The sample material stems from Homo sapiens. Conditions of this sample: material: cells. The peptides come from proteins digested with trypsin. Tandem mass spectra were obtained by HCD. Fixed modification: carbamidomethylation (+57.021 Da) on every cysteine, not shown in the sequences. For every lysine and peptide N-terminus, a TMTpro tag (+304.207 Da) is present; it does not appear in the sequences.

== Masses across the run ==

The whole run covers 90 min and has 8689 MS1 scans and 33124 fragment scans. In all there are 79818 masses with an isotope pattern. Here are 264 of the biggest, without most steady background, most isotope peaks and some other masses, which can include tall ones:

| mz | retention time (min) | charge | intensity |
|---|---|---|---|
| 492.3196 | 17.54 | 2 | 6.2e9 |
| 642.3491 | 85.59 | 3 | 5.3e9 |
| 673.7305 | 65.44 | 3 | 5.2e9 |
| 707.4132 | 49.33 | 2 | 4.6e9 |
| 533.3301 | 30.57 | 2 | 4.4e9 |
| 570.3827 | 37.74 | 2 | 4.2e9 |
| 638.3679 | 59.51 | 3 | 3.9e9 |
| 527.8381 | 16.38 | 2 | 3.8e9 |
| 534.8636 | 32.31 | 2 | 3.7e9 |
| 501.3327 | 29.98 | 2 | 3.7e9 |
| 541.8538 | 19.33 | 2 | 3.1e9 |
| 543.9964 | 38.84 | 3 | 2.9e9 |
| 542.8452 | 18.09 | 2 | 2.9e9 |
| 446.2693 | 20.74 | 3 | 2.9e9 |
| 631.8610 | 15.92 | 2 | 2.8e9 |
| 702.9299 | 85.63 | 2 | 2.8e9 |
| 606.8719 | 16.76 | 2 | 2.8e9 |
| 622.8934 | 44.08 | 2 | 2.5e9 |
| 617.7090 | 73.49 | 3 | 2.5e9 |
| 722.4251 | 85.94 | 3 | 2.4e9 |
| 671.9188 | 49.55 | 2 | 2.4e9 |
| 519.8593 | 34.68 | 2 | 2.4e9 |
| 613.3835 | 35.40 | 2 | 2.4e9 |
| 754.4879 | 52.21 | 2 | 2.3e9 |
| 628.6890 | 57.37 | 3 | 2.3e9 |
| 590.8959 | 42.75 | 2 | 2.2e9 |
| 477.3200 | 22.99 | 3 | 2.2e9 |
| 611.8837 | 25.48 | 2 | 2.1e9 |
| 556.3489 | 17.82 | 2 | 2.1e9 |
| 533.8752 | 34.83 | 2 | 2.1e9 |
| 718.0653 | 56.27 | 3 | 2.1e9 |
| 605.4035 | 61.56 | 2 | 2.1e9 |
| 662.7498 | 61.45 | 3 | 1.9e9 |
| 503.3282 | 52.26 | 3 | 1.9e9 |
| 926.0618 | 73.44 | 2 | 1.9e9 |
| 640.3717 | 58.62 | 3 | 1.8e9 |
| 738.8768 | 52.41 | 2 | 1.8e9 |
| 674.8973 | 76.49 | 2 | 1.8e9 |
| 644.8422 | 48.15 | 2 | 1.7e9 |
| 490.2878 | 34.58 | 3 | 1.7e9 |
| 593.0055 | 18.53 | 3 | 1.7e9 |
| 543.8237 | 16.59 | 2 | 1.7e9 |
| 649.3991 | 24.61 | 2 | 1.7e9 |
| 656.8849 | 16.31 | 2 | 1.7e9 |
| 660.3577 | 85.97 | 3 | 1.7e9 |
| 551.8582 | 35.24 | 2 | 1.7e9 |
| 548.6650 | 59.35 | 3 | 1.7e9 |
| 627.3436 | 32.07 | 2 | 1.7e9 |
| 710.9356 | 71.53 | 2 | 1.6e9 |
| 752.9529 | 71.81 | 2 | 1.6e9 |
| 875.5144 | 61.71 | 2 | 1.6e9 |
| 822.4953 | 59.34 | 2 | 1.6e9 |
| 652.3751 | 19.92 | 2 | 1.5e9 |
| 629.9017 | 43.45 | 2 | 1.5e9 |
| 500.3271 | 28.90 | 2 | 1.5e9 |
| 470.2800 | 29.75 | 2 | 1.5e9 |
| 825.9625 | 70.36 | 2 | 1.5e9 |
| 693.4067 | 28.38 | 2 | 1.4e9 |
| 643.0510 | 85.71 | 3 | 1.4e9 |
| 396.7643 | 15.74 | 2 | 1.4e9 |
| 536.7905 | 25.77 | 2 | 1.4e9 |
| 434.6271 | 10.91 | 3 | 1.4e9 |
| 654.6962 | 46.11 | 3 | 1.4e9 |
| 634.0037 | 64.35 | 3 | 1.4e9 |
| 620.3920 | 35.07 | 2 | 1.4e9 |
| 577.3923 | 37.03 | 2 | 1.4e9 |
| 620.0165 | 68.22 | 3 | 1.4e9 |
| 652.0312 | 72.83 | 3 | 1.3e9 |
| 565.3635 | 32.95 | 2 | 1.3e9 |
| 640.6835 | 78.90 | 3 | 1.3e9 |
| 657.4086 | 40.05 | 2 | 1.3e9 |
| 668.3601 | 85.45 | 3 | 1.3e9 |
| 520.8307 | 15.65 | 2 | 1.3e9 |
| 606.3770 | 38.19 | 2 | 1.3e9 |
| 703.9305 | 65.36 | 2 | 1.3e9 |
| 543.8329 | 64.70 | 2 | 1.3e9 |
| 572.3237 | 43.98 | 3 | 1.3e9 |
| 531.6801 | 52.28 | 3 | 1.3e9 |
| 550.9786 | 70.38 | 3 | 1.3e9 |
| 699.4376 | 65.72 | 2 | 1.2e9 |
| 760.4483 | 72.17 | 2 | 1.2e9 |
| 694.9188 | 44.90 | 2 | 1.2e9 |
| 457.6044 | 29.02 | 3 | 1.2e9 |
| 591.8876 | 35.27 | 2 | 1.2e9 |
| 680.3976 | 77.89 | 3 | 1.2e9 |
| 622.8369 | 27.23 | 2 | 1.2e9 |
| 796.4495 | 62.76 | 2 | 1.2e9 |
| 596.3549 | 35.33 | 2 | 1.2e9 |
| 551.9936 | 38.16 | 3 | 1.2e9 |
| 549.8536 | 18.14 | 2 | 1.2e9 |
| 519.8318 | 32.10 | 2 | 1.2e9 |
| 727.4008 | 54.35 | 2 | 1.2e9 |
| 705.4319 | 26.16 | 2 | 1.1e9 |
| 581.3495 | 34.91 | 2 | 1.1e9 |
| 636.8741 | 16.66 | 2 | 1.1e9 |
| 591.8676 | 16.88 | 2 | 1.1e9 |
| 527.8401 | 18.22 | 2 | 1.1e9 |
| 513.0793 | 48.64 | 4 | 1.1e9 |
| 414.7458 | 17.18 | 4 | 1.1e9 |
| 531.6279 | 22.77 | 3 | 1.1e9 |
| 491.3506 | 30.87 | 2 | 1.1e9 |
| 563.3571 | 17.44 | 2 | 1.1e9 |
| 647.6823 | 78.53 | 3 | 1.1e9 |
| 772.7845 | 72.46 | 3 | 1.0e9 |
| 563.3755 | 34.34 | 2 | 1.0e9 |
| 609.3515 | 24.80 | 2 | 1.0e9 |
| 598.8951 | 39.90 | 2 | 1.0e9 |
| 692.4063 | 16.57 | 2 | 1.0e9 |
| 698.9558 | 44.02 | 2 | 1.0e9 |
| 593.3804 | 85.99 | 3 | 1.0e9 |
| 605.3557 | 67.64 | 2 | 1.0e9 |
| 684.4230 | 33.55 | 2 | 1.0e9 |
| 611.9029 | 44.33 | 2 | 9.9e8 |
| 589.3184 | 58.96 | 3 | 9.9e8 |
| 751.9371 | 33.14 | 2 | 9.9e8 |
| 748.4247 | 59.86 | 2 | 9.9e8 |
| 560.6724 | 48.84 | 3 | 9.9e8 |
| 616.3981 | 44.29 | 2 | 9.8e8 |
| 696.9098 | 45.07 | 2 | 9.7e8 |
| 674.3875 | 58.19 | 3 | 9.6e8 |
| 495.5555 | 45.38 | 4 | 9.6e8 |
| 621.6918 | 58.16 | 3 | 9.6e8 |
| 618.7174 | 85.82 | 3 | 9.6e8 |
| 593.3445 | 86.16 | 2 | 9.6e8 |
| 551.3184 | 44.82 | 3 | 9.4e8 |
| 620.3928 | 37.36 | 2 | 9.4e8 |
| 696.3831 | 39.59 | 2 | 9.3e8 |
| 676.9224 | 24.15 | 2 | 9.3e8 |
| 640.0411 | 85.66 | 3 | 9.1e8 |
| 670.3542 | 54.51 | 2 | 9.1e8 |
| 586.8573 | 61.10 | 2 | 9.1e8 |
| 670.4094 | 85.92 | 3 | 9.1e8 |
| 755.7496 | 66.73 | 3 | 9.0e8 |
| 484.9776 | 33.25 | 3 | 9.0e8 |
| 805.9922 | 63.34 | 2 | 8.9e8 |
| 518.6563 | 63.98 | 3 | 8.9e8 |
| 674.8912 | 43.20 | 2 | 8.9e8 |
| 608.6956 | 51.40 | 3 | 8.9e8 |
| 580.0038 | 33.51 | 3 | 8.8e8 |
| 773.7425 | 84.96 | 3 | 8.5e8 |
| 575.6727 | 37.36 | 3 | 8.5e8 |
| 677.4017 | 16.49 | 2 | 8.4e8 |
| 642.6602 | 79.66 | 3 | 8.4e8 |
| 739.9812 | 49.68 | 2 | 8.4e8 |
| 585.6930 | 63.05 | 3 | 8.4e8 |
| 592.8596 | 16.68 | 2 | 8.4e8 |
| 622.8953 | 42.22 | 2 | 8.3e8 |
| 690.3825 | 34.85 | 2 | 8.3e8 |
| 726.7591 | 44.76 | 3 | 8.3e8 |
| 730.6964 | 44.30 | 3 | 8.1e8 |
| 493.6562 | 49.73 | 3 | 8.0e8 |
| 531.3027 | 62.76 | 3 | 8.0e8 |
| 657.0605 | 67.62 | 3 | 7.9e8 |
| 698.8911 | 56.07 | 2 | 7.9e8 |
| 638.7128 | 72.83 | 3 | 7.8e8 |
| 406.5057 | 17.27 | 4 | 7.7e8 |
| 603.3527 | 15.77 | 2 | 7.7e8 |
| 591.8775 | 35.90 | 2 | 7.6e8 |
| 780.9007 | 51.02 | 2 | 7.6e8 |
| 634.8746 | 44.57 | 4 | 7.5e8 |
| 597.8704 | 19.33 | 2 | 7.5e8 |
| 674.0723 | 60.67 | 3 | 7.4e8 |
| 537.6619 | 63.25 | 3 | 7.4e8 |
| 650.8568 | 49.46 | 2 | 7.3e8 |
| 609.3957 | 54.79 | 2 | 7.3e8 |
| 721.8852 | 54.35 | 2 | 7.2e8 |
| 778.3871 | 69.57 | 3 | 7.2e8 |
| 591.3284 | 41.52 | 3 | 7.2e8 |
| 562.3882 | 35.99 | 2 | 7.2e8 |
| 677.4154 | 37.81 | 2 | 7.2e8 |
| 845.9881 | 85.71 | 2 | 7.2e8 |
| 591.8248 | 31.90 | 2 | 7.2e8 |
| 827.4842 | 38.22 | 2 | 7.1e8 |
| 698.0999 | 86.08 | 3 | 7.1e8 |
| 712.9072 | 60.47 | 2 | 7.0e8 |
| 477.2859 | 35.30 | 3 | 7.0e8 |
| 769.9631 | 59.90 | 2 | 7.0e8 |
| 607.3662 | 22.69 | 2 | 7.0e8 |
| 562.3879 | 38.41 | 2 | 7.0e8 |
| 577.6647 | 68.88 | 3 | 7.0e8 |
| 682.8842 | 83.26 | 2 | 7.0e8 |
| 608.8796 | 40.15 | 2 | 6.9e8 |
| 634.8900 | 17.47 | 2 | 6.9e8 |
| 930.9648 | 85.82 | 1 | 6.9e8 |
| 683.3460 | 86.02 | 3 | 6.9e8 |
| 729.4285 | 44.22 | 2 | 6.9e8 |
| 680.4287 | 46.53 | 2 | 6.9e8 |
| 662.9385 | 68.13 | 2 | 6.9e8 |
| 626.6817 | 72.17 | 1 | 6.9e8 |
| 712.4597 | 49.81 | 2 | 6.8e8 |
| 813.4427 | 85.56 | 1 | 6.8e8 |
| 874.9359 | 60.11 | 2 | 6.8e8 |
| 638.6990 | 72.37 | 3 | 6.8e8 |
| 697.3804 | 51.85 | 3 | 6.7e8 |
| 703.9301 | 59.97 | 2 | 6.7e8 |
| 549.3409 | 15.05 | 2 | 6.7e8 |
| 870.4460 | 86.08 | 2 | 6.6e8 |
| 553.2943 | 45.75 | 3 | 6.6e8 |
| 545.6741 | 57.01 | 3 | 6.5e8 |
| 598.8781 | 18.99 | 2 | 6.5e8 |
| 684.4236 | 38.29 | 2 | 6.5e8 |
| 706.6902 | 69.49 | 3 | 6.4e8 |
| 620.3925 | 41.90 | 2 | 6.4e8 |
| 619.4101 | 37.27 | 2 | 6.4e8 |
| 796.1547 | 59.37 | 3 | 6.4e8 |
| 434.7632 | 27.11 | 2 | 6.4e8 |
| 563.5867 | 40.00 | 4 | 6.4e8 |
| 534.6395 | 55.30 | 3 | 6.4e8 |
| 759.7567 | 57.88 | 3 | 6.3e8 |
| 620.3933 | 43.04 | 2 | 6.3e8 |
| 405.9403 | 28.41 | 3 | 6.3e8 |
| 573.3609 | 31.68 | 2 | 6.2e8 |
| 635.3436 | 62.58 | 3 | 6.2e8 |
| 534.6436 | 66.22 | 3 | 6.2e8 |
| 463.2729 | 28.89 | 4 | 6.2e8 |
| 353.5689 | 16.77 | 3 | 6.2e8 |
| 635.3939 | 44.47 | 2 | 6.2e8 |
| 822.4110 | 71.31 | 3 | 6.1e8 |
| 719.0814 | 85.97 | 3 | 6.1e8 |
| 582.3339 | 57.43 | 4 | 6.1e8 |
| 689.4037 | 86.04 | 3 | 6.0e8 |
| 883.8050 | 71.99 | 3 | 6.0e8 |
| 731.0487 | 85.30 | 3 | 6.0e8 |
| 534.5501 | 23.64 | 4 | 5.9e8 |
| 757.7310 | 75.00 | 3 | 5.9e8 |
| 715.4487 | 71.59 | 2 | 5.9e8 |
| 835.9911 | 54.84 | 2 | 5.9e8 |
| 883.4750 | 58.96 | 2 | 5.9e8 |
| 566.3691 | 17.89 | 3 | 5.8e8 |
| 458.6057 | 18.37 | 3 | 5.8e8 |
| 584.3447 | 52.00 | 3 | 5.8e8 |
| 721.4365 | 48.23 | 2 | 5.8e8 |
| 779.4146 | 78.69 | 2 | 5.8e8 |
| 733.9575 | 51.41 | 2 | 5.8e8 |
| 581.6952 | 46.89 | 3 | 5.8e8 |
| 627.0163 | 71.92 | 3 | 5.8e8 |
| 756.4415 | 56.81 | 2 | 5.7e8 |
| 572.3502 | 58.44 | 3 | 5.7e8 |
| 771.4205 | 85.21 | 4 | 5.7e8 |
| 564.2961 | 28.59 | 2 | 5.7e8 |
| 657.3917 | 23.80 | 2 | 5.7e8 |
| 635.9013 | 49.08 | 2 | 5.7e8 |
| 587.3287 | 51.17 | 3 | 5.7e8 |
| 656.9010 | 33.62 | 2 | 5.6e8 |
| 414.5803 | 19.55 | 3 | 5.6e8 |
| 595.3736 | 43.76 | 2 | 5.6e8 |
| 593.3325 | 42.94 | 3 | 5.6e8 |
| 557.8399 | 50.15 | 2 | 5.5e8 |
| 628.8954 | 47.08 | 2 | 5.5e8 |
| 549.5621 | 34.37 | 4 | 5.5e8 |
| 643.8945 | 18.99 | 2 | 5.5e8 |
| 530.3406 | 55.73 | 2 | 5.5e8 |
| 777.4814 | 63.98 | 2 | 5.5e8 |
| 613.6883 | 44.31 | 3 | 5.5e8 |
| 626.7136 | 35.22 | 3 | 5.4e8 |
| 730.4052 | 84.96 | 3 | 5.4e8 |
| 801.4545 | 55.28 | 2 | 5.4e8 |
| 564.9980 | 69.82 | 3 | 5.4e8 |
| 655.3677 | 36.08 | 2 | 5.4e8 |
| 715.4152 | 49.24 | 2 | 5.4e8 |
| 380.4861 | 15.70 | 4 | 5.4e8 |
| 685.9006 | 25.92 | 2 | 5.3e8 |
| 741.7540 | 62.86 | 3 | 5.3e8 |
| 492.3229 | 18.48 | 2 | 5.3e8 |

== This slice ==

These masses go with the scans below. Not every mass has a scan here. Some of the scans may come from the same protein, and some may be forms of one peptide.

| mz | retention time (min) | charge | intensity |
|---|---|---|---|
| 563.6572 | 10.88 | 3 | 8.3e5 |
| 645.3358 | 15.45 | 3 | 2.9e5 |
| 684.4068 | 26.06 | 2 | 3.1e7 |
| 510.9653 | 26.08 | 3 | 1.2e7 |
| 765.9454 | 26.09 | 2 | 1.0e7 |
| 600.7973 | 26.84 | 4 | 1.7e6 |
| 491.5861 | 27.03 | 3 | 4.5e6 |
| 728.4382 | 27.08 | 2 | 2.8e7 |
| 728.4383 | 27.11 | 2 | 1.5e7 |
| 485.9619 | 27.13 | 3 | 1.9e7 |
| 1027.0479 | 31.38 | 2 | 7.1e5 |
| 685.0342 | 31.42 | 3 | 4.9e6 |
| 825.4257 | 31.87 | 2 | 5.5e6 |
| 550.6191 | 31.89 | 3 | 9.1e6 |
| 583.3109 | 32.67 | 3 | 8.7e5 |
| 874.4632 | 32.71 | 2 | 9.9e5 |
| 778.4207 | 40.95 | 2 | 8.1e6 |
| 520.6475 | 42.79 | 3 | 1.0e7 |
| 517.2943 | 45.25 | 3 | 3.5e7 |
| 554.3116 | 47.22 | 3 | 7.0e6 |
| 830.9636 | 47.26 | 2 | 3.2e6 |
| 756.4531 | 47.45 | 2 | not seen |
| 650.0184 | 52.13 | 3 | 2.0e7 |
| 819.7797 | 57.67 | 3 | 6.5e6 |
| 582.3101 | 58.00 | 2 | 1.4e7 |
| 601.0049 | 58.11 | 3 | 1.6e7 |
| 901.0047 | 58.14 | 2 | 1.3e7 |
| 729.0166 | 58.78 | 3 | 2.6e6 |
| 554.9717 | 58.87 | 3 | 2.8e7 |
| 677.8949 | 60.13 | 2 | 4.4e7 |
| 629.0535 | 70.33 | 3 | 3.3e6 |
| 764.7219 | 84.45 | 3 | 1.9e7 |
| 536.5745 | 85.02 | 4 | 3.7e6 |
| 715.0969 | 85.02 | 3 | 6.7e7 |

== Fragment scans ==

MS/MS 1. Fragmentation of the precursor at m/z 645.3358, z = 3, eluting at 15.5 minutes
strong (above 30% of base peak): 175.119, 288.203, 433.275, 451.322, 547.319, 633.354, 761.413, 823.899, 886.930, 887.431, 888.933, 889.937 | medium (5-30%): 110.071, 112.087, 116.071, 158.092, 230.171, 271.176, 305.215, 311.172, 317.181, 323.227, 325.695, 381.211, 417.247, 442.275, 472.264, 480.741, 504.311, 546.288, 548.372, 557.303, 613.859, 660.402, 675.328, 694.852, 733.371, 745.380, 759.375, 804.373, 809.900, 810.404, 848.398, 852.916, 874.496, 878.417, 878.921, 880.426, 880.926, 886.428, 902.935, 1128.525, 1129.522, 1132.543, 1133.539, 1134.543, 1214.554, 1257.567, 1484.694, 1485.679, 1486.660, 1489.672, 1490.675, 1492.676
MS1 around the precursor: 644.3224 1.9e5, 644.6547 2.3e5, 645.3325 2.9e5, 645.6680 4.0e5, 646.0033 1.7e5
Possible sequences:
* QNLGQEREEEEIR - secure
From: Centrosome-associated protein CEP250 (CEP250, Q9BV73)
Annotated peaks:
* 175.119 = y1 +R
* 288.203 = y2 +I
* 417.247 = y3 +E
* 546.288 = y4 +E
* 675.328 = y5 +E
* 804.373 = y6 +E
* 480.741 = y7^2+ +R
* 433.275 = b1 +Q
* 547.319 = b2 +N
* 660.402 = b3 +L
* 694.852 = b9^2+
* 759.375 = b10^2+ +E
* 823.899 = b11^2+ +E
* 880.426 = b12^2+ +I
* 158.092 = y1-17
* 271.176 = y2-17
* 1257.567 = y10-17
* 1484.694 = y12-17
* 557.303 = b7-17^2+
* 112.087 = imm(R-17)
* 305.215 = tag ion
* 880.926 = b12^2+ iso1

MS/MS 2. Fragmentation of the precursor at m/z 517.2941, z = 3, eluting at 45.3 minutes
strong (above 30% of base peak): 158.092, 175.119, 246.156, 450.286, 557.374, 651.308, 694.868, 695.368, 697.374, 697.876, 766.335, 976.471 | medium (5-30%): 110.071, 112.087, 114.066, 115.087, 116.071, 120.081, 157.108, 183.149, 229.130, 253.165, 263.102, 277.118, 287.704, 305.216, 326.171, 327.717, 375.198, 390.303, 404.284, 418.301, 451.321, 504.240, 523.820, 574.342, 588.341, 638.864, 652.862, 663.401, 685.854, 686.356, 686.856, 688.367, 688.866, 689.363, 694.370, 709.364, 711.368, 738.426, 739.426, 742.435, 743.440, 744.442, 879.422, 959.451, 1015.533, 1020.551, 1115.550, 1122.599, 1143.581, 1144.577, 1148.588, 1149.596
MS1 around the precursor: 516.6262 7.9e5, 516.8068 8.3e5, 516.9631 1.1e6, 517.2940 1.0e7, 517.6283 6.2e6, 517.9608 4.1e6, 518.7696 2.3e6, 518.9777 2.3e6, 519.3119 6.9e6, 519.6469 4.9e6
Possible sequences:
* LRPLDFEEAR - secure
From: KIF-binding protein (KIFBP, Q96EK5)
Annotated peaks:
* 175.119 = y1 +R
* 246.156 = y2 +A
* 375.198 = y3 +E
* 504.240 = y4 +E
* 651.308 = y5 +F
* 766.335 = y6 +D
* 879.422 = y7 +L
* 976.471 = y8 +P
* 418.301 = b1 +L
* 287.704 = b2^2+ +R
* 450.286 = b5^2+ +PLD
* 523.820 = b6^2+ +F
* 588.341 = b7^2+ +E
* 652.862 = b8^2+ +E
* 157.108 = y1-18
* 158.092 = y1-17
* 229.130 = y2-17
* 959.451 = y8-17
* 1115.550 = y9-17
* 557.374 = b2-17
* 327.717 = b3-17^2+
* 390.303 = a1
* 263.102 = internal DF
* 277.118 = internal FE
* 326.171 = internal PLD
* 112.087 = imm(R-17)
* 120.081 = imm(F)
* 305.216 = tag ion

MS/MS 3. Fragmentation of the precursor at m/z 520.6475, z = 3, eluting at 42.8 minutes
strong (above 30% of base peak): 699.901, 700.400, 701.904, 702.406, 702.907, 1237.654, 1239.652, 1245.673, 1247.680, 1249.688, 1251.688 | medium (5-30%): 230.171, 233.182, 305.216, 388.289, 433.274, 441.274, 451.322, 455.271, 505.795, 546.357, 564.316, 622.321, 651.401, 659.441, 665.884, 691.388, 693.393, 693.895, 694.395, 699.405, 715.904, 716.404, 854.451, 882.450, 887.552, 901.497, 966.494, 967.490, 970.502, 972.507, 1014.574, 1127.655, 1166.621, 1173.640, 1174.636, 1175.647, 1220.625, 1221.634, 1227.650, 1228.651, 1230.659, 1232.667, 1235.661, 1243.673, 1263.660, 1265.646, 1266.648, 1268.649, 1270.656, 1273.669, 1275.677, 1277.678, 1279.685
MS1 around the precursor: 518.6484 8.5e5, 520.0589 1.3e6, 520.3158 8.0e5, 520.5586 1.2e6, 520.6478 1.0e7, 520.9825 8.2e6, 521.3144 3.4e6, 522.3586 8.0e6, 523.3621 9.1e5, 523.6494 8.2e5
Possible sequences:
* QLLYSEAK - probable
From: Receptor tyrosine-protein kinase erbB-3 (ERBB3, P21860)
Annotated peaks:
* 451.322 = y1 +K
* 651.401 = y3 +EA
* 901.497 = y5 +YS
* 1014.574 = y6 +L
* 1127.655 = y7 +L
* 433.274 = b1 +Q
* 546.357 = b2 +L
* 659.441 = b3 +L
* 305.216 = tag ion

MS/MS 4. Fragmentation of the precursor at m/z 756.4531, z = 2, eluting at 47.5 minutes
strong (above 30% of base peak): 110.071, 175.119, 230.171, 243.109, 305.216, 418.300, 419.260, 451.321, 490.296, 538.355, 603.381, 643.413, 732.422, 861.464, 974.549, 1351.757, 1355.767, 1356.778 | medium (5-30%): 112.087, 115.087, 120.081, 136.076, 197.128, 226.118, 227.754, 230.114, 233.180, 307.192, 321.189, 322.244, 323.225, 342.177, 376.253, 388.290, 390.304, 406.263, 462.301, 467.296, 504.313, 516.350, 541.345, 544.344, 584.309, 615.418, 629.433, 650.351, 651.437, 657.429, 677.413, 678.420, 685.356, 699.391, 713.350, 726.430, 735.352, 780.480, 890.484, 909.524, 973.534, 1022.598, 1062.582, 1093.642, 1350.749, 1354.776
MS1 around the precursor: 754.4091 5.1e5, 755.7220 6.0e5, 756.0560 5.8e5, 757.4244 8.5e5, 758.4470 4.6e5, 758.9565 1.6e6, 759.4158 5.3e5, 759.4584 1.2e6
Possible sequences:
* NALEELSK - secure
From: 1-phosphatidylinositol 3-phosphate 5-kinase (PIKFYVE, Q9Y2I7)
Annotated peaks:
* 451.321 = y1 +K
* 538.355 = y2 +S
* 651.437 = y3 +L
* 780.480 = y4 +E
* 909.524 = y5 +E
* 1022.598 = y6 +L
* 1093.642 = y7 +A
* 419.260 = b1 +N
* 490.296 = b2 +A
* 603.381 = b3 +L
* 732.422 = b4 +E
* 861.464 = b5 +E
* 974.549 = b6 +L
* 462.301 = a2
* 305.216 = tag ion

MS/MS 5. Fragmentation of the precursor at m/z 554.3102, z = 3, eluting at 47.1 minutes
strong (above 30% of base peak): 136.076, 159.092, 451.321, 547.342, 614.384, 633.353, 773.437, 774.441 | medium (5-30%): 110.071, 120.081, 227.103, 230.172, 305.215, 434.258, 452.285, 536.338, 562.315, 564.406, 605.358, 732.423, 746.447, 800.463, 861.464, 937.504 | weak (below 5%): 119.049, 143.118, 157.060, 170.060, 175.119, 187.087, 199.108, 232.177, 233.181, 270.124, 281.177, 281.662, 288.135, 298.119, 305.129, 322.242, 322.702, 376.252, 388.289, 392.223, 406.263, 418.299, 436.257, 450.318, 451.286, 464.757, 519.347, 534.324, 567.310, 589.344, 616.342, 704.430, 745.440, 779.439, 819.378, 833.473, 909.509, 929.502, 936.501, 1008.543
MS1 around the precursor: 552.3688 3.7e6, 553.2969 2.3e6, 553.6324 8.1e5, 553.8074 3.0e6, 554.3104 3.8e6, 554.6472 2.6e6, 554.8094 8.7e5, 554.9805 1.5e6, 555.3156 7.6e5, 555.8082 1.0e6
Possible sequences:
* EQAVEWYK - secure
From: Spastin (SPAST, Q9UBP0)
Annotated peaks:
* 451.321 = y1 +K
* 614.384 = y2 +Y
* 800.463 = y3 +W
* 929.502 = y4 +E
* 434.258 = b1 +E
* 562.315 = b2 +Q
* 633.353 = b3 +A
* 732.423 = b4 +V
* 861.464 = b5 +E
* 392.223 = y3-17^2+
* 406.263 = a1
* 534.324 = a2
* 605.358 = a3
* 704.430 = a4
* 833.473 = a5
* 136.076 = imm(Y)
* 159.092 = imm(W)
* 305.215 = tag ion

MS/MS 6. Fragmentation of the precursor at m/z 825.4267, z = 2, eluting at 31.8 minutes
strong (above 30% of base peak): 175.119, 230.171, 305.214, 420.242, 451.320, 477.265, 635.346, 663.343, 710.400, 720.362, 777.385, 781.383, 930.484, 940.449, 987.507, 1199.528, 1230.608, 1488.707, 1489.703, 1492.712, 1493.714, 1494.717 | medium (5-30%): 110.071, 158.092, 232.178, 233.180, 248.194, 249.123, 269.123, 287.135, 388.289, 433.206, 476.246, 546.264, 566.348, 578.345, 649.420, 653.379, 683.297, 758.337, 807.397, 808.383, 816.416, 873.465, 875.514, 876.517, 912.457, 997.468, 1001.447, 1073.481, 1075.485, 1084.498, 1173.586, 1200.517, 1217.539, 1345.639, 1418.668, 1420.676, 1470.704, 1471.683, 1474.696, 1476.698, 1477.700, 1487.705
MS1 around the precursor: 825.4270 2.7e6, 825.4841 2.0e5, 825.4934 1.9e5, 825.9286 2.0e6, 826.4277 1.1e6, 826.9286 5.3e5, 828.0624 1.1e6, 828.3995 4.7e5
Possible sequences:
* DGWGGYGSDK - secure
From: Scaffold attachment factor B1 (SAFB, Q15424) (or a close relative)
Annotated peaks:
* 451.320 = y1 +K
* 566.348 = y2 +D
* 653.379 = y3 +S
* 710.400 = y4 +G
* 873.465 = y5 +Y
* 930.484 = y6 +G
* 987.507 = y7 +G
* 1173.586 = y8 +W
* 1230.608 = y9 +G
* 420.242 = b1 +D
* 477.265 = b2 +G
* 663.343 = b3 +W
* 720.362 = b4 +G
* 777.385 = b5 +G
* 940.449 = b6 +Y
* 997.468 = b7 +G
* 1084.498 = b8 +S
* 1199.528 = b9 +D
* 635.346 = a3
* 912.457 = a6
* 816.416 = parent-18^2+
* 305.214 = tag ion

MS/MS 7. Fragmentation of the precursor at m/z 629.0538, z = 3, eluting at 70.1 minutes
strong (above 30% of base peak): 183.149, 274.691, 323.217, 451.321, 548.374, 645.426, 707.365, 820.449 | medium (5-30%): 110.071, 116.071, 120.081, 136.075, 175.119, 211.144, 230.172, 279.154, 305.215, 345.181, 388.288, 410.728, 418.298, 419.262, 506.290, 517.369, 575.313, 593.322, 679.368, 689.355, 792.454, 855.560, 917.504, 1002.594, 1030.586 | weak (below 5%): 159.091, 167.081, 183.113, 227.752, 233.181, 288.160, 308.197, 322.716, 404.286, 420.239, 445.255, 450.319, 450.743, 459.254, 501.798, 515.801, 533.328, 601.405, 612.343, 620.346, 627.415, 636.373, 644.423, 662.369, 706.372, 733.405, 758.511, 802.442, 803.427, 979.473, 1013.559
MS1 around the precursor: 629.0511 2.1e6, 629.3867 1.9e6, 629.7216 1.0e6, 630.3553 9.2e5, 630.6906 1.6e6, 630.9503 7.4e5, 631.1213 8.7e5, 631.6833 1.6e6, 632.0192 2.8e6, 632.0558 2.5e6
Possible sequences:
* NSSNLPLPLPPK - secure
From: Phosphatidylinositol 4,5-bisphosphate 3-kinase catalytic subunit beta isoform (PIK3CB, P42338)
Annotated peaks:
* 451.321 = y1 +K
* 548.374 = y2 +P
* 274.691 = y2^2+
* 645.426 = y3 +P
* 323.217 = y3^2+
* 758.511 = y4 +L
* 855.560 = y5 +P
* 419.262 = b1 +N
* 506.290 = b2 +S
* 593.322 = b3 +S
* 707.365 = b4 +N
* 820.449 = b5 +L
* 917.504 = b6 +P
* 1030.586 = b7 +L
* 627.415 = y3-18
* 575.313 = b3-18
* 689.355 = b4-18
* 802.442 = b5-18
* 803.427 = b5-17
* 1013.559 = b7-17
* 679.368 = a4
* 792.454 = a5
* 1002.594 = a7
* 183.149 = internal LP-28
* 211.144 = internal LP
* 308.197 = internal PLP
* 305.215 = tag ion

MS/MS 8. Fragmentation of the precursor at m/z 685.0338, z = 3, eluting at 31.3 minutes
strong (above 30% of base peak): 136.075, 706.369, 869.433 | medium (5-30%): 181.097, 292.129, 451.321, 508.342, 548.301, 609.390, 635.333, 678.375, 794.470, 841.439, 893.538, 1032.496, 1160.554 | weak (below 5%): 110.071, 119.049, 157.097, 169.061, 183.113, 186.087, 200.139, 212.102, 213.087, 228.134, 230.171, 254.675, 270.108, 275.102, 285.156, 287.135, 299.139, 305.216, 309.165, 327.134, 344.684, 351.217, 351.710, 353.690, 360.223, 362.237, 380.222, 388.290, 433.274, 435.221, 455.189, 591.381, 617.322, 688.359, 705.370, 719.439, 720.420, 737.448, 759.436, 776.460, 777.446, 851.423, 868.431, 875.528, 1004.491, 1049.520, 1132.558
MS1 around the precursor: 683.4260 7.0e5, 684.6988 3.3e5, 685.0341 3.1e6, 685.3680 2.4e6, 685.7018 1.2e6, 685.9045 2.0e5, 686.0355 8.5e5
Possible sequences:
* GADSAYYQVGQTGK - secure
From: 1-phosphatidylinositol 3-phosphate 5-kinase (PIKFYVE, Q9Y2I7)
Annotated peaks:
* 451.321 = y1 +K
* 508.342 = y2 +G
* 254.675 = y2^2+
* 609.390 = y3 +T
* 737.448 = y4 +Q
* 794.470 = y5 +G
* 893.538 = y6 +V
* 362.237 = b1 +G
* 433.274 = b2 +A
* 548.301 = b3 +D
* 635.333 = b4 +S
* 706.369 = b5 +A
* 869.433 = b6 +Y
* 1032.496 = b7 +Y
* 1160.554 = b8 +Q
* 591.381 = y3-18
* 719.439 = y4-18
* 720.420 = y4-17
* 360.223 = y4-18^2+
* 776.460 = y5-18
* 777.446 = y5-17
* 875.528 = y6-18
* 617.322 = b4-18
* 688.359 = b5-18
* 851.423 = b6-18
* 678.375 = a5
* 841.439 = a6
* 1132.558 = a8
* 157.097 = internal VG
* 186.087 = internal GQ
* 200.139 = internal QV-28
* 228.134 = internal QV
* 285.156 = internal QVG
* 287.135 = internal GQT
* 292.129 = internal YQ
* 299.139 = internal YY-28
* 327.134 = internal YY
* 136.075 = imm(Y)
* 305.216 = tag ion

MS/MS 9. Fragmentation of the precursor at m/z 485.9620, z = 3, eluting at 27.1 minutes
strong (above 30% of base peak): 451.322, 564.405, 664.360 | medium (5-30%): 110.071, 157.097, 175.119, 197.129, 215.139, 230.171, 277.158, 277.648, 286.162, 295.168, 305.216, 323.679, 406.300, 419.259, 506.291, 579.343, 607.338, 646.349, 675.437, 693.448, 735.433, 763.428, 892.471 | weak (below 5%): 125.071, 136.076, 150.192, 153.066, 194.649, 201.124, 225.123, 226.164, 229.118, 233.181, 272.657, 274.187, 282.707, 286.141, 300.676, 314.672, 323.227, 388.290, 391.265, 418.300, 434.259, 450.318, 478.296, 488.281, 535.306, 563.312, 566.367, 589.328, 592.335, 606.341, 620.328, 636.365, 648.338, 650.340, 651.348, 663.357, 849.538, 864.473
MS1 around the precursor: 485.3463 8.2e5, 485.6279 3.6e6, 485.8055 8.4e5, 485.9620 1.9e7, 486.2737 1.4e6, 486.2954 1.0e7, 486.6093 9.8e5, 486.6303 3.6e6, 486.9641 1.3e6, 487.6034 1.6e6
Possible sequences:
* NSTGVEIK - secure
From: CCR4-NOT transcription complex subunit 11 (CNOT11, Q9UKZ1)
Annotated peaks:
* 451.322 = y1 +K
* 226.164 = y1^2+
* 564.405 = y2 +I
* 282.707 = y2^2+
* 693.448 = y3 +E
* 849.538 = y5 +GV
* 419.259 = b1 +N
* 506.291 = b2 +S
* 607.338 = b3 +T
* 664.360 = b4 +G
* 763.428 = b5 +V
* 892.471 = b6 +E
* 675.437 = y3-18
* 488.281 = b2-18
* 589.328 = b3-18
* 646.349 = b4-18
* 391.265 = a1
* 478.296 = a2
* 579.343 = a3
* 636.365 = a4
* 735.433 = a5
* 864.473 = a6
* 157.097 = internal GV
* 201.124 = internal VE-28
* 229.118 = internal VE
* 286.141 = internal GVE
* 305.216 = tag ion

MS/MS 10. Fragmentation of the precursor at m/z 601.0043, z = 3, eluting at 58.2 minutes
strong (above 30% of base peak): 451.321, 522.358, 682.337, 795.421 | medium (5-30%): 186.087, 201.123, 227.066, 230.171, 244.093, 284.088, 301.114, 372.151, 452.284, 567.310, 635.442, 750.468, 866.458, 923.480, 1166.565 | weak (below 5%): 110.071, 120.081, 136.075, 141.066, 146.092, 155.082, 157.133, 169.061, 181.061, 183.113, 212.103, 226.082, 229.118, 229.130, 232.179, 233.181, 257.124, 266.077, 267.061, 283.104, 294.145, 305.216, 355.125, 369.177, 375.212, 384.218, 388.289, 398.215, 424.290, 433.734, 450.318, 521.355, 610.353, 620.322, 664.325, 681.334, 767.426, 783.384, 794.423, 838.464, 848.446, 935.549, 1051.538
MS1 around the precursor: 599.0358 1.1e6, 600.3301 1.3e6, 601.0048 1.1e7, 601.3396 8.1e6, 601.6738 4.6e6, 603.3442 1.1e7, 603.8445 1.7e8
Possible sequences:
* FDDIAGQDLAK - secure
From: Spastin (SPAST, Q9UBP0)
Annotated peaks:
* 451.321 = y1 +K
* 522.358 = y2 +A
* 635.442 = y3 +L
* 750.468 = y4 +D
* 935.549 = y6 +GQ
* 452.284 = b1 +F
* 567.310 = b2 +D
* 682.337 = b3 +D
* 795.421 = b4 +I
* 866.458 = b5 +A
* 923.480 = b6 +G
* 1051.538 = b7 +Q
* 1166.565 = b8 +D
* 664.325 = b3-18
* 848.446 = b5-18
* 424.290 = a1
* 767.426 = a4
* 838.464 = a5
* 186.087 = internal GQ
* 201.123 = internal DI-28
* 229.118 = internal DI
* 244.093 = internal QD
* 257.124 = internal AGQ
* 301.114 = internal GQD
* 372.151 = internal AGQD
* 120.081 = imm(F)
* 305.216 = tag ion

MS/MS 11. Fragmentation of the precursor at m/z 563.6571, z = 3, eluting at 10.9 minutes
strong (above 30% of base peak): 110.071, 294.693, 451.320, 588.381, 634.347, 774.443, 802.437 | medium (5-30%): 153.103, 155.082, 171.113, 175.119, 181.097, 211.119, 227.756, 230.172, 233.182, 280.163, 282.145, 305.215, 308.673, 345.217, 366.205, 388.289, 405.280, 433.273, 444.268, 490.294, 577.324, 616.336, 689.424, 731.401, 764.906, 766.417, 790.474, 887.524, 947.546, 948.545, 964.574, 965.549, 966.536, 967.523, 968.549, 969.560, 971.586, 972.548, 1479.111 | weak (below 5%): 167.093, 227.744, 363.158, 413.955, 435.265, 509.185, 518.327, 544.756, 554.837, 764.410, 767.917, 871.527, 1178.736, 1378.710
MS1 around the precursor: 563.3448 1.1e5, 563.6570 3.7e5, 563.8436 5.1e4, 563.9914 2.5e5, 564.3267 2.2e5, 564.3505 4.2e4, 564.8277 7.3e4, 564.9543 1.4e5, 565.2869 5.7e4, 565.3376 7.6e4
Possible sequences:
* QGSGPAPTTHK - secure
From: Spastin (SPAST, Q9UBP0)
Annotated peaks:
* 451.320 = y1 +K
* 588.381 = y2 +H
* 294.693 = y2^2+
* 689.424 = y3 +T
* 345.217 = y3^2+
* 790.474 = y4 +T
* 887.524 = y5 +P
* 444.268 = y5^2+
* 433.273 = b1 +Q
* 490.294 = b2 +G
* 577.324 = b3 +S
* 634.347 = b4 +G
* 731.401 = b5 +P
* 802.437 = b6 +A
* 435.265 = y5-18^2+
* 616.336 = b4-18
* 405.280 = a1
* 774.443 = a6
* 155.082 = internal GP
* 110.071 = imm(H)
* 305.215 = tag ion

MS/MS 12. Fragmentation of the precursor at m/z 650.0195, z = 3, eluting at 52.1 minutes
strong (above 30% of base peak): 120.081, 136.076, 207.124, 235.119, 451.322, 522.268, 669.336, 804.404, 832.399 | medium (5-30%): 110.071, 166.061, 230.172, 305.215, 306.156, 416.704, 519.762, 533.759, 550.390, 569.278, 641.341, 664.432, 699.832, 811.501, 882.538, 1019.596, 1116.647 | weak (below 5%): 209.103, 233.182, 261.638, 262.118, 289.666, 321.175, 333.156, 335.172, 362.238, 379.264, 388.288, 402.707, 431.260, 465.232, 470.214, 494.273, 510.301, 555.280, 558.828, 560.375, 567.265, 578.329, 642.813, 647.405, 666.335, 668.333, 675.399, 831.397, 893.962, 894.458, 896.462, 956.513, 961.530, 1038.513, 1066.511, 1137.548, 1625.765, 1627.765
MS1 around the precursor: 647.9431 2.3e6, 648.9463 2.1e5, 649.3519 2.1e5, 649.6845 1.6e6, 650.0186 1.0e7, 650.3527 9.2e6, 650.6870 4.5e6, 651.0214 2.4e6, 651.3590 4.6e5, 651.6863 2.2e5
Possible sequences:
* GCFYPHAFNVK - secure
From: Polyribonucleotide 5'-hydroxyl-kinase Clp1 (CLP1, Q92989)
Annotated peaks:
* 451.322 = y1 +K
* 550.390 = y2 +V
* 664.432 = y3 +N
* 811.501 = y4 +F
* 882.538 = y5 +A
* 1019.596 = y6 +H
* 510.301 = y6^2+
* 1116.647 = y7 +P
* 558.828 = y7^2+
* 362.238 = b1 +G
* 522.268 = b2 +C
* 669.336 = b3 +F
* 832.399 = b4 +Y
* 1066.511 = b6 +PH
* 533.759 = b6^2+
* 1137.548 = b7 +A
* 569.278 = b7^2+
* 642.813 = b8^2+ +F
* 699.832 = b9^2+ +N
* 647.405 = y3-17
* 494.273 = a2
* 641.341 = a3
* 804.404 = a4
* 1038.513 = a6
* 207.124 = internal PH-28
* 209.103 = internal HA
* 235.119 = internal PH
* 262.118 = internal FN
* 306.156 = internal PHA
* 333.156 = internal AFN
* 470.214 = internal HAFN
* 567.265 = internal PHAFN
* 666.335 = internal PHAFNV
* 110.071 = imm(H)
* 120.081 = imm(F)
* 136.076 = imm(Y)
* 305.215 = tag ion

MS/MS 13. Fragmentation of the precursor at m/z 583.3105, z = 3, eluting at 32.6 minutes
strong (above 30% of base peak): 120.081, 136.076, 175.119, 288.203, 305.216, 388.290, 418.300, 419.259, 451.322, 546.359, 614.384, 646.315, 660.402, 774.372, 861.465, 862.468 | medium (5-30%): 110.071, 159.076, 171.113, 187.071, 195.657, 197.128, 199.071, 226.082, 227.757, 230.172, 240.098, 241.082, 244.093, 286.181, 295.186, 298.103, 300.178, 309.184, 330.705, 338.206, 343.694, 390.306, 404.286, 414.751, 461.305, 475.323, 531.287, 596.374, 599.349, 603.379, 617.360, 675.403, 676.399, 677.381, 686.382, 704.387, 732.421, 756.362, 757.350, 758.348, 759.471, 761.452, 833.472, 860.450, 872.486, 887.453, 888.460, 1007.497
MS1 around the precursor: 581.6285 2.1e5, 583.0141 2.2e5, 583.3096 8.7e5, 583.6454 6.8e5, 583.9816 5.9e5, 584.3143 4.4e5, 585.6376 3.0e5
Possible sequences:
* IQEGEIQDQDLR - secure
From: Centrosome-associated protein CEP250 (CEP250, Q9BV73)
Annotated peaks:
* 175.119 = y1 +R
* 288.203 = y2 +L
* 531.287 = y4 +QD
* 646.315 = y5 +D
* 774.372 = y6 +Q
* 887.453 = y7 +I
* 418.300 = b1 +I
* 546.359 = b2 +Q
* 675.403 = b3 +E
* 732.421 = b4 +G
* 861.465 = b5 +E
* 756.362 = y6-18
* 757.350 = y6-17
* 390.306 = a1
* 833.472 = a5
* 305.216 = tag ion
* 862.468 = b5 iso1

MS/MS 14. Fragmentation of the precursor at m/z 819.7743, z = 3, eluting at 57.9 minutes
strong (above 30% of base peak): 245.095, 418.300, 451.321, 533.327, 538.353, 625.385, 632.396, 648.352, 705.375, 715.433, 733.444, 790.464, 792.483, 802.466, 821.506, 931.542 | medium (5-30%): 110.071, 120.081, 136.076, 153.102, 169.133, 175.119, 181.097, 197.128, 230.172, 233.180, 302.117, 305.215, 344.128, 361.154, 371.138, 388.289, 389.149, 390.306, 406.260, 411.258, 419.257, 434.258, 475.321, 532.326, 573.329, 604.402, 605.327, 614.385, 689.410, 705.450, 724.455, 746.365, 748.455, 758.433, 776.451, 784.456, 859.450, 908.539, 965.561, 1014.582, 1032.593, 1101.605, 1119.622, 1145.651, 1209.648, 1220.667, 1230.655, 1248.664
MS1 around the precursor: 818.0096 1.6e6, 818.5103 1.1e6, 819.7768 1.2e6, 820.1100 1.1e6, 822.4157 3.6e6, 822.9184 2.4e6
Possible sequences:
* EVDGLLTSEPM(ox)GSPVSSK - secure
From: Ataxin-2-like protein (ATXN2L, Q8WWM7)
Annotated peaks:
* 451.321 = y1 +K
* 538.353 = y2 +S
* 625.385 = y3 +S
* 724.455 = y4 +V
* 821.506 = y5 +P
* 411.258 = y5^2+
* 908.539 = y6 +S
* 965.561 = y7 +G
* 1209.648 = y9 +PM(ox)
* 605.327 = y9^2+
* 434.258 = b1 +E
* 533.327 = b2 +V
* 648.352 = b3 +D
* 705.375 = b4 +G
* 931.542 = b6 +LL
* 1032.593 = b7 +T
* 1119.622 = b8 +S
* 1248.664 = b9 +E
* 1145.651 = y9-64
* 573.329 = y9-64^2+
* 1014.582 = b7-18
* 1101.605 = b8-18
* 1230.655 = b9-18
* 406.260 = a1
* 1220.667 = a9
* 169.133 = internal PV-28
* 197.128 = internal PV
* 245.095 = internal PM(ox)
* 302.117 = internal PM(ox)G
* 389.149 = internal PM(ox)GS
* 305.215 = tag ion

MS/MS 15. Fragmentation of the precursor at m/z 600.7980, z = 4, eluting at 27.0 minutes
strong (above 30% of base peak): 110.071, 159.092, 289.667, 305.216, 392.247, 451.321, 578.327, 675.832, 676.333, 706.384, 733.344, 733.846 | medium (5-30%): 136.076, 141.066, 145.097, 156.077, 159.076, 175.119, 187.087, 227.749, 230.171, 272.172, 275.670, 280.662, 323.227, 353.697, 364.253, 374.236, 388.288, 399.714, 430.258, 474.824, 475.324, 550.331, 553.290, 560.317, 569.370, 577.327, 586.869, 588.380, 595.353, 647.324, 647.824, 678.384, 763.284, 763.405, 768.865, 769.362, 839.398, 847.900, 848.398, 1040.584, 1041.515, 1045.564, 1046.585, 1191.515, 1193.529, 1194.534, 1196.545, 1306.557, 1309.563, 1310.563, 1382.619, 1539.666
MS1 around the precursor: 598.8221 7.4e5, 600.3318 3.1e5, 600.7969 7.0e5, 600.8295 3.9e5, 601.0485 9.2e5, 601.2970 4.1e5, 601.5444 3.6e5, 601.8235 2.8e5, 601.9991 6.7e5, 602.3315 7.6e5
Possible sequences:
* SWQGTADGGMMDRDHK - secure
From: Scaffold attachment factor B1 (SAFB, Q15424)
Annotated peaks:
* 451.321 = y1 +K
* 588.380 = y2 +H
* 430.258 = y4^2+ +RD
* 553.290 = y6^2+ +MD
* 647.324 = y8^2+ +GM
* 675.832 = y9^2+ +G
* 733.344 = y10^2+ +D
* 768.865 = y11^2+ +A
* 847.900 = y13^2+ +GT
* 392.247 = b1 +S
* 578.327 = b2 +W
* 706.384 = b3 +Q
* 763.405 = b4 +G
* 560.317 = b2-18
* 364.253 = a1
* 550.331 = a2
* 678.384 = a3
* 141.066 = internal GT-18
* 159.076 = internal GT
* 110.071 = imm(H)
* 159.092 = imm(W)
* 305.216 = tag ion
* 647.824 = y8^2+ iso1
* 676.333 = y9^2+ iso1
* 733.846 = y10^2+ iso1
* 848.398 = y13^2+ iso1

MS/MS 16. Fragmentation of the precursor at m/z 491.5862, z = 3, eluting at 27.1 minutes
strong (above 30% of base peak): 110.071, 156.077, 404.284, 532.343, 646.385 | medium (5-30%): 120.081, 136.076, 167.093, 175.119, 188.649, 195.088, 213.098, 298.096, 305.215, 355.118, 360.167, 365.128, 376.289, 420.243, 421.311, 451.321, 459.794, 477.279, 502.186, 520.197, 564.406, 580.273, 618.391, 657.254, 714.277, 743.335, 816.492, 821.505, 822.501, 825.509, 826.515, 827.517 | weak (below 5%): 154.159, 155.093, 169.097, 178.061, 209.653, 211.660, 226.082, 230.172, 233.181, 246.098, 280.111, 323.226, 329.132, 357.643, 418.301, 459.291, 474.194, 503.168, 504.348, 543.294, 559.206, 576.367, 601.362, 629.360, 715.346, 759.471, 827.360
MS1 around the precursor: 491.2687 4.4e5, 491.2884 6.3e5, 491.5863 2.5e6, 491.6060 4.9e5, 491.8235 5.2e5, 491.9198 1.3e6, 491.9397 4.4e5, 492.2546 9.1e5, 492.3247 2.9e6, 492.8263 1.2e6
Possible sequences:
* INNIDNM(ox)YR - probable
From: tRNA (guanine(37)-N(1))-methyltransferase (TRMT5, Q32P41)
Annotated peaks:
* 175.119 = y1 +R
* 714.277 = y5
* 357.643 = y5^2+
* 827.360 = y6 +I
* 418.301 = b1 +I
* 532.343 = b2 +N
* 646.385 = b3 +N
* 759.471 = b4 +I
* 629.360 = b3-17
* 504.348 = a2
* 618.391 = a3
* 136.076 = imm(Y)
* 305.215 = tag ion

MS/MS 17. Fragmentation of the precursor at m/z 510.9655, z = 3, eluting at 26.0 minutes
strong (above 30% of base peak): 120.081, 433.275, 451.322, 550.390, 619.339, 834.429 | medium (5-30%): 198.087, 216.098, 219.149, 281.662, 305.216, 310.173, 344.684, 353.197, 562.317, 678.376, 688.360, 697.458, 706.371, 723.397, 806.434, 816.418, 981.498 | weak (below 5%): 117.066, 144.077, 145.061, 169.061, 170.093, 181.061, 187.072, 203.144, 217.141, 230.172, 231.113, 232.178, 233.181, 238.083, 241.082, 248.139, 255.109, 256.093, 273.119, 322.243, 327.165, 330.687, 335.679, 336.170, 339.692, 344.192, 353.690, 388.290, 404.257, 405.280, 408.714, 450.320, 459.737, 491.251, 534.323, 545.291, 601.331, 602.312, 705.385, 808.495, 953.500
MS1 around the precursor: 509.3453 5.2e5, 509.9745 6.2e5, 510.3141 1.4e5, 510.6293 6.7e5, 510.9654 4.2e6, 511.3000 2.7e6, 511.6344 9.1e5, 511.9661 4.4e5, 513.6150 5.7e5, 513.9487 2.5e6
Possible sequences:
* QEGSQFVK - secure
From: Eukaryotic peptide chain release factor subunit 1 (ETF1, P62495)
Annotated peaks:
* 451.322 = y1 +K
* 550.390 = y2 +V
* 697.458 = y3 +F
* 433.275 = b1 +Q
* 562.317 = b2 +E
* 619.339 = b3 +G
* 706.371 = b4 +S
* 834.429 = b5 +Q
* 981.498 = b6 +F
* 808.495 = y4-17
* 545.291 = b2-17
* 601.331 = b3-18
* 602.312 = b3-17
* 688.360 = b4-18
* 816.418 = b5-18
* 405.280 = a1
* 534.323 = a2
* 678.376 = a4
* 806.434 = a5
* 953.500 = a6
* 117.066 = internal GS-28
* 145.061 = internal GS
* 169.061 = internal EG-18
* 187.072 = internal EG
* 198.087 = internal SQ-18
* 216.098 = internal SQ
* 255.109 = internal GSQ-18
* 273.119 = internal GSQ
* 120.081 = imm(F)
* 305.216 = tag ion

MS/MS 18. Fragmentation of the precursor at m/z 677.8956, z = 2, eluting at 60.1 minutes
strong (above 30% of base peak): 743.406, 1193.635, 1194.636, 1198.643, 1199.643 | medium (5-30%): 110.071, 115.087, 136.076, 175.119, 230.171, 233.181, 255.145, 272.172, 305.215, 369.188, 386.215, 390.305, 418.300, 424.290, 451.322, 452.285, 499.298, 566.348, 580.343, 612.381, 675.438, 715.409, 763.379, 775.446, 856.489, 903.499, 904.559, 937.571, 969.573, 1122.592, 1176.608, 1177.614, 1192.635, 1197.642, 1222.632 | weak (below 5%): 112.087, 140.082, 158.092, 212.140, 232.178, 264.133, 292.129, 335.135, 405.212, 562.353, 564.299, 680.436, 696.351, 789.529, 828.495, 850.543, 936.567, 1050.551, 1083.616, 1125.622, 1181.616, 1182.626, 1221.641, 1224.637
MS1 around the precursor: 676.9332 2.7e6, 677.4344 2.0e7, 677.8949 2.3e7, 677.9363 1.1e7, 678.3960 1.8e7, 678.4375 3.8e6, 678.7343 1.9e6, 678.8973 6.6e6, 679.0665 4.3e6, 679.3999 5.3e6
Possible sequences:
* FQYILNPR - probable
* FQYLLNPR - outside chance
Leucine and isoleucine cannot be told apart here.
From: Diacylglycerol kinase alpha (DGKA, P23743) (or a close relative)
Annotated peaks, taking the likeliest candidate:
* 175.119 = y1 +R
* 272.172 = y2 +P
* 386.215 = y3 +N
* 499.298 = y4 +L
* 612.381 = y5 +I
* 775.446 = y6 +Y
* 903.499 = y7 +Q
* 452.285 = b1 +F
* 580.343 = b2 +Q
* 743.406 = b3 +Y
* 856.489 = b4 +I
* 969.573 = b5 +L
* 1083.616 = b6 +N
* 158.092 = y1-17
* 255.145 = y2-17
* 369.188 = y3-17
* 424.290 = a1
* 715.409 = a3
* 828.495 = a4
* 405.212 = internal QYI
* 112.087 = imm(R-17)
* 136.076 = imm(Y)
* 305.215 = tag ion

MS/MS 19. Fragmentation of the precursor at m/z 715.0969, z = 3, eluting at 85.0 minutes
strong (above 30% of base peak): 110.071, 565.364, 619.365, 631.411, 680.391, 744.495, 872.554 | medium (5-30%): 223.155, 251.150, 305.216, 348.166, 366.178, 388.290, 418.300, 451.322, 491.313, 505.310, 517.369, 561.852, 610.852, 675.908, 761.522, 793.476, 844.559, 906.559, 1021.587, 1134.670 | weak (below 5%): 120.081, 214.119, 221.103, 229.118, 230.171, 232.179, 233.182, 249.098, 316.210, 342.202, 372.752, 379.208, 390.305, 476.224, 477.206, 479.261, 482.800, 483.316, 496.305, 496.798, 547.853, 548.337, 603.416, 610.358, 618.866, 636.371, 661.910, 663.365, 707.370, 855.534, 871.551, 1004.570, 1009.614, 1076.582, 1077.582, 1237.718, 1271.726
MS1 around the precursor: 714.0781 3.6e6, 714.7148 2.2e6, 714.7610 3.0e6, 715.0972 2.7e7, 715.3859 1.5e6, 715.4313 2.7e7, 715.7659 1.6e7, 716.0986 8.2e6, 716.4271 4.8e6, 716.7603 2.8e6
Possible sequences:
* LVNLQHLDLLN(deam)NK - secure
From: Leucine-rich repeat-containing protein 59 (LRRC59, Q96AG4)
Annotated peaks:
* 451.322 = y1 +K
* 565.364 = y2 +N
* 680.391 = y3 +N(deam)
* 793.476 = y4 +L
* 906.559 = y5 +L
* 1021.587 = y6 +D
* 1134.670 = y7 +L
* 1271.726 = y8 +H
* 636.371 = y8^2+
* 418.300 = b1 +L
* 517.369 = b2 +V
* 631.411 = b3 +N
* 744.495 = b4 +L
* 872.554 = b5 +Q
* 1009.614 = b6 +H
* 505.310 = b6^2+
* 561.852 = b7^2+ +L
* 1237.718 = b8 +D
* 619.365 = b8^2+
* 675.908 = b9^2+ +L
* 548.337 = y2-17
* 663.365 = y3-17
* 855.534 = b5-17
* 496.305 = b6-18^2+
* 496.798 = b6-17^2+
* 610.358 = b8-18^2+
* 610.852 = b8-17^2+
* 390.305 = a1
* 603.416 = a3
* 844.559 = a5
* 214.119 = internal VN
* 223.155 = internal HL-28
* 229.118 = internal LD
* 251.150 = internal HL
* 342.202 = internal LDL
* 366.178 = internal HLD
* 379.208 = internal LQH
* 479.261 = internal HLDL
* 110.071 = imm(H)
* 305.216 = tag ion

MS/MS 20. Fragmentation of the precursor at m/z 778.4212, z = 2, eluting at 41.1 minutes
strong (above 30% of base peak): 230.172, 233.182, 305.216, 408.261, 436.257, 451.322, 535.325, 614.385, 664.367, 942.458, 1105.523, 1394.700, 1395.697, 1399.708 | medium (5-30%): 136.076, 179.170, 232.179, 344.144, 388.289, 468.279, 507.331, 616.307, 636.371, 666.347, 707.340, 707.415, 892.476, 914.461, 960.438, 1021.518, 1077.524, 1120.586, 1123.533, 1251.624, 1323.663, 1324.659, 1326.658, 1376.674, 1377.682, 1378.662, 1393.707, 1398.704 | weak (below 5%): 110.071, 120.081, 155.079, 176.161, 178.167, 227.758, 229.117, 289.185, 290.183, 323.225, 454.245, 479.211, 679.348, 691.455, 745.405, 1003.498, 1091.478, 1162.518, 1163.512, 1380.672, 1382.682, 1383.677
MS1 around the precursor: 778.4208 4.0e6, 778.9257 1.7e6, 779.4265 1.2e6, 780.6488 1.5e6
Possible sequences:
* MVEDYYK - secure
From: Plexin-B2 (PLXNB2, O15031)
Annotated peaks:
* 451.322 = y1 +K
* 614.385 = y2 +Y
* 892.476 = y4 +DY
* 1021.518 = y5 +E
* 1120.586 = y6 +V
* 436.257 = b1 +M
* 535.325 = b2 +V
* 664.367 = b3 +E
* 942.458 = b5 +DY
* 1105.523 = b6 +Y
* 408.261 = a1
* 507.331 = a2
* 636.371 = a3
* 914.461 = a5
* 1077.524 = a6
* 229.117 = internal VE
* 344.144 = internal VED
* 136.076 = imm(Y)
* 305.216 = tag ion

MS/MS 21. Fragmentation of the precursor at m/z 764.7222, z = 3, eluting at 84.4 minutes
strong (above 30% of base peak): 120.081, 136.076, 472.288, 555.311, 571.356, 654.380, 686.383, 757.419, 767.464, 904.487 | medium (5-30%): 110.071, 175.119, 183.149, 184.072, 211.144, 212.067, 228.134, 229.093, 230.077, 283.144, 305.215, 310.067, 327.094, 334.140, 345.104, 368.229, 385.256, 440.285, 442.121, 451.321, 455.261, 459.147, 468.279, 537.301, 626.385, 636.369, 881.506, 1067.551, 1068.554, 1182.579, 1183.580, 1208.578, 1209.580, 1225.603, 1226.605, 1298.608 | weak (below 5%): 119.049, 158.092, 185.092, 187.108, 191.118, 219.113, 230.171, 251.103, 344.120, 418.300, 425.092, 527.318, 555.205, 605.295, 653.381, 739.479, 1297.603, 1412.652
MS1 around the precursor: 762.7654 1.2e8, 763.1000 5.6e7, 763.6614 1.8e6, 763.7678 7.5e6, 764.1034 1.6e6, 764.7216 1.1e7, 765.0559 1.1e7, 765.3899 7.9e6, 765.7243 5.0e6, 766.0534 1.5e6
Possible sequences:
* YSVLNNDDYFADVSPLR - secure
From: Lysine-rich nucleolar protein 1 (KNOP1, Q1ED39)
Annotated peaks:
* 175.119 = y1 +R
* 385.256 = y3 +PL
* 472.288 = y4 +S
* 571.356 = y5 +V
* 686.383 = y6 +D
* 757.419 = y7 +A
* 904.487 = y8 +F
* 1067.551 = y9 +Y
* 1182.579 = y10 +D
* 1297.603 = y11 +D
* 468.279 = b1 +Y
* 555.311 = b2 +S
* 654.380 = b3 +V
* 767.464 = b4 +L
* 881.506 = b5 +N
* 1225.603 = b8 +NDD
* 158.092 = y1-17
* 368.229 = y3-17
* 455.261 = y4-17
* 228.134 = y4-17^2+
* 537.301 = b2-18
* 636.369 = b3-18
* 1208.578 = b8-17
* 440.285 = a1
* 527.318 = a2
* 626.385 = a3
* 183.149 = internal PL-28
* 185.092 = internal SP
* 187.108 = internal SV
* 191.118 = internal FA-28
* 211.144 = internal PL
* 219.113 = internal FA
* 229.093 = internal NN
* 230.077 = internal ND
* 334.140 = internal FAD
* 344.120 = internal NND
* 345.104 = internal NDD
* 459.147 = internal NNDD
* 120.081 = imm(F)
* 136.076 = imm(Y)
* 305.215 = tag ion
* 1068.554 = y9 iso1
* 1209.580 = b8-17 iso1
* 1226.605 = b8 iso1

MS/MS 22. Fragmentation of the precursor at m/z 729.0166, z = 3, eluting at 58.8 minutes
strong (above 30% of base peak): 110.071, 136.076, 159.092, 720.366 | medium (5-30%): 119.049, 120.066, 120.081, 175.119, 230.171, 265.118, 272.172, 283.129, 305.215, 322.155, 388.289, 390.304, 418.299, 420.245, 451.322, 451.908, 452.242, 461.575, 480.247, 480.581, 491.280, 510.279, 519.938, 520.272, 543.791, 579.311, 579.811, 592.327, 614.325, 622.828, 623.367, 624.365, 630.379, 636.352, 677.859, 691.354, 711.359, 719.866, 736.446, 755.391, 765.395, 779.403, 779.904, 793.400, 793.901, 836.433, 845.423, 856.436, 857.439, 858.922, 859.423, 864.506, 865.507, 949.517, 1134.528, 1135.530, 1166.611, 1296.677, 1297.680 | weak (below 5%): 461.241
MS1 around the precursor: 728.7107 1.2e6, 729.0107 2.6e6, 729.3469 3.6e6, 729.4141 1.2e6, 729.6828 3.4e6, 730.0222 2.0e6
Possible sequences:
* TTEEALHASHGFMWYT - secure
From: NADH dehydrogenase [ubiquinone] 1 alpha subcomplex subunit 13 (NDUFA13, Q9P0J0)
Annotated peaks:
* 120.066 = y1 +T
* 283.129 = y2 +Y
* 636.352 = b3 +TTE
* 765.395 = b4 +E
* 836.433 = b5 +A
* 949.517 = b6 +L
* 543.791 = b7^2+ +H
* 579.311 = b8^2+ +A
* 622.828 = b9^2+ +S
* 691.354 = b10^2+ +H
* 719.866 = b11^2+ +G
* 793.400 = b12^2+ +F
* 858.922 = b13^2+ +M
* 265.118 = y2-18
* 110.071 = imm(H)
* 120.081 = imm(F)
* 136.076 = imm(Y)
* 159.092 = imm(W)
* 305.215 = tag ion
* 579.811 = b8^2+ iso1
* 720.366 = b11^2+ iso1
* 793.901 = b12^2+ iso1
* 859.423 = b13^2+ iso1
Probably mixed in: GETYTYDWQLITHPR, charge 3, m/z 728.71; its peaks: y1 175.119, y2 272.172, b2 491.280, y4 510.279, b3 592.327, y5 623.367, y6 736.446, b4 755.391, b5 856.436, y7 864.506, b7 1134.528

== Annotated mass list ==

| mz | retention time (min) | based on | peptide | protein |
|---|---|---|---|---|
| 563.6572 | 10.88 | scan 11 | QGSGPAPTTHK | SPAST |
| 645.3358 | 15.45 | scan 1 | QNLGQEREEEEIR | CEP250 |
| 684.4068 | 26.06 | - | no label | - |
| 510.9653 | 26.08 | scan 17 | QEGSQFVK | ETF1 |
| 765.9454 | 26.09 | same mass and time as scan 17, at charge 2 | QEGSQFVK | ETF1 |
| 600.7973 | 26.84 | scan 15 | SWQGTADGGMMDRDHK | SAFB |
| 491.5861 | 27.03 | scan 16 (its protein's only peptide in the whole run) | INNIDNM(ox)YR | TRMT5 (rests on one peptide) |
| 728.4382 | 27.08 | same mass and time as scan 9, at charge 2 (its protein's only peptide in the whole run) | NSTGVEIK | CNOT11 (rests on one peptide) |
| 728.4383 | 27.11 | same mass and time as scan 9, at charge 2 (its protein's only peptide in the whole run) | NSTGVEIK | CNOT11 (rests on one peptide) |
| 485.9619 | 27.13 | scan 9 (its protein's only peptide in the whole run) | NSTGVEIK | CNOT11 (rests on one peptide) |
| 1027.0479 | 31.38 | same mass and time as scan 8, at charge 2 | GADSAYYQVGQTGK | PIKFYVE |
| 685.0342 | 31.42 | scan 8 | GADSAYYQVGQTGK | PIKFYVE |
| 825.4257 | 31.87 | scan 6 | DGWGGYGSDK | SAFB (or a close relative) |
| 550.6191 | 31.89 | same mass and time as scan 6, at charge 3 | DGWGGYGSDK | SAFB (or a close relative) |
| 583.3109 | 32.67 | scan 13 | IQEGEIQDQDLR | CEP250 |
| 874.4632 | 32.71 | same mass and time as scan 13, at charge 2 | IQEGEIQDQDLR | CEP250 |
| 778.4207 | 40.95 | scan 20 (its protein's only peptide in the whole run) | MVEDYYK | PLXNB2 (rests on one peptide) |
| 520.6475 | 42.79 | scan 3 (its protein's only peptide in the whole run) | QLLYSEAK | ERBB3 (rests on one peptide) |
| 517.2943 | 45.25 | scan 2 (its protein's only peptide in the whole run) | LRPLDFEEAR | KIFBP (rests on one peptide) |
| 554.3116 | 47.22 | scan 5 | EQAVEWYK | SPAST |
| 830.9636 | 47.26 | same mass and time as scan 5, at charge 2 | EQAVEWYK | SPAST |
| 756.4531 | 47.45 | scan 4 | NALEELSK | PIKFYVE |
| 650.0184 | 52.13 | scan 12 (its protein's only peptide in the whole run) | GCFYPHAFNVK | CLP1 (rests on one peptide) |
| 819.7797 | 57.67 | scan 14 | EVDGLLTSEPM(ox)GSPVSSK | ATXN2L |
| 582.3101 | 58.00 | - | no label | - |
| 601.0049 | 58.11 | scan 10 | FDDIAGQDLAK | SPAST |
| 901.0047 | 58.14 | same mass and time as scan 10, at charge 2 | FDDIAGQDLAK | SPAST |
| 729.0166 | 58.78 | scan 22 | TTEEALHASHGFMWYT | NDUFA13 |
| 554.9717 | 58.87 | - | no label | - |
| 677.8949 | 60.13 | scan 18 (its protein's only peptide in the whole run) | FQYILNPR | DGKA (or a close relative) (rests on one peptide) |
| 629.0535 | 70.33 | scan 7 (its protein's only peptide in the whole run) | NSSNLPLPLPPK | PIK3CB (rests on one peptide) |
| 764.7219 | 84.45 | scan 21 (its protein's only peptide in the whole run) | YSVLNNDDYFADVSPLR | KNOP1 (rests on one peptide) |
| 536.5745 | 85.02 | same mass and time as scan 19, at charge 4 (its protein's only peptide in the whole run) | LVNLQHLDLLN(deam)NK | LRRC59 (rests on one peptide) |
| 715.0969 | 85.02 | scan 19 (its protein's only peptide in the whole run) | LVNLQHLDLLN(deam)NK | LRRC59 (rests on one peptide) |

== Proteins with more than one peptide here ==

- Scans 1 and 13: 2 peptides of Centrosome-associated protein CEP250 (CEP250, Q9BV73). These scans cover residues 2021-2032 and 2078-2090 of its 2442 residues.
- Scans 4 and 8: 2 peptides of 1-phosphatidylinositol 3-phosphate 5-kinase (PIKFYVE, Q9Y2I7). These scans cover residues 1682-1689 and 1767-1780 of its 2098 residues.
- Scans 5, 10 and 11: 3 peptides of Spastin (SPAST, Q9UBP0). These scans cover residues 143-150, 280-290 and 341-351 of its 616 residues.
- Scans 6 and 15: 2 peptides of Scaffold attachment factor B1 (SAFB, Q15424). These scans cover residues 796-805 and 832-847 of its 915 residues. 1 of the peptides could also come from a close relative.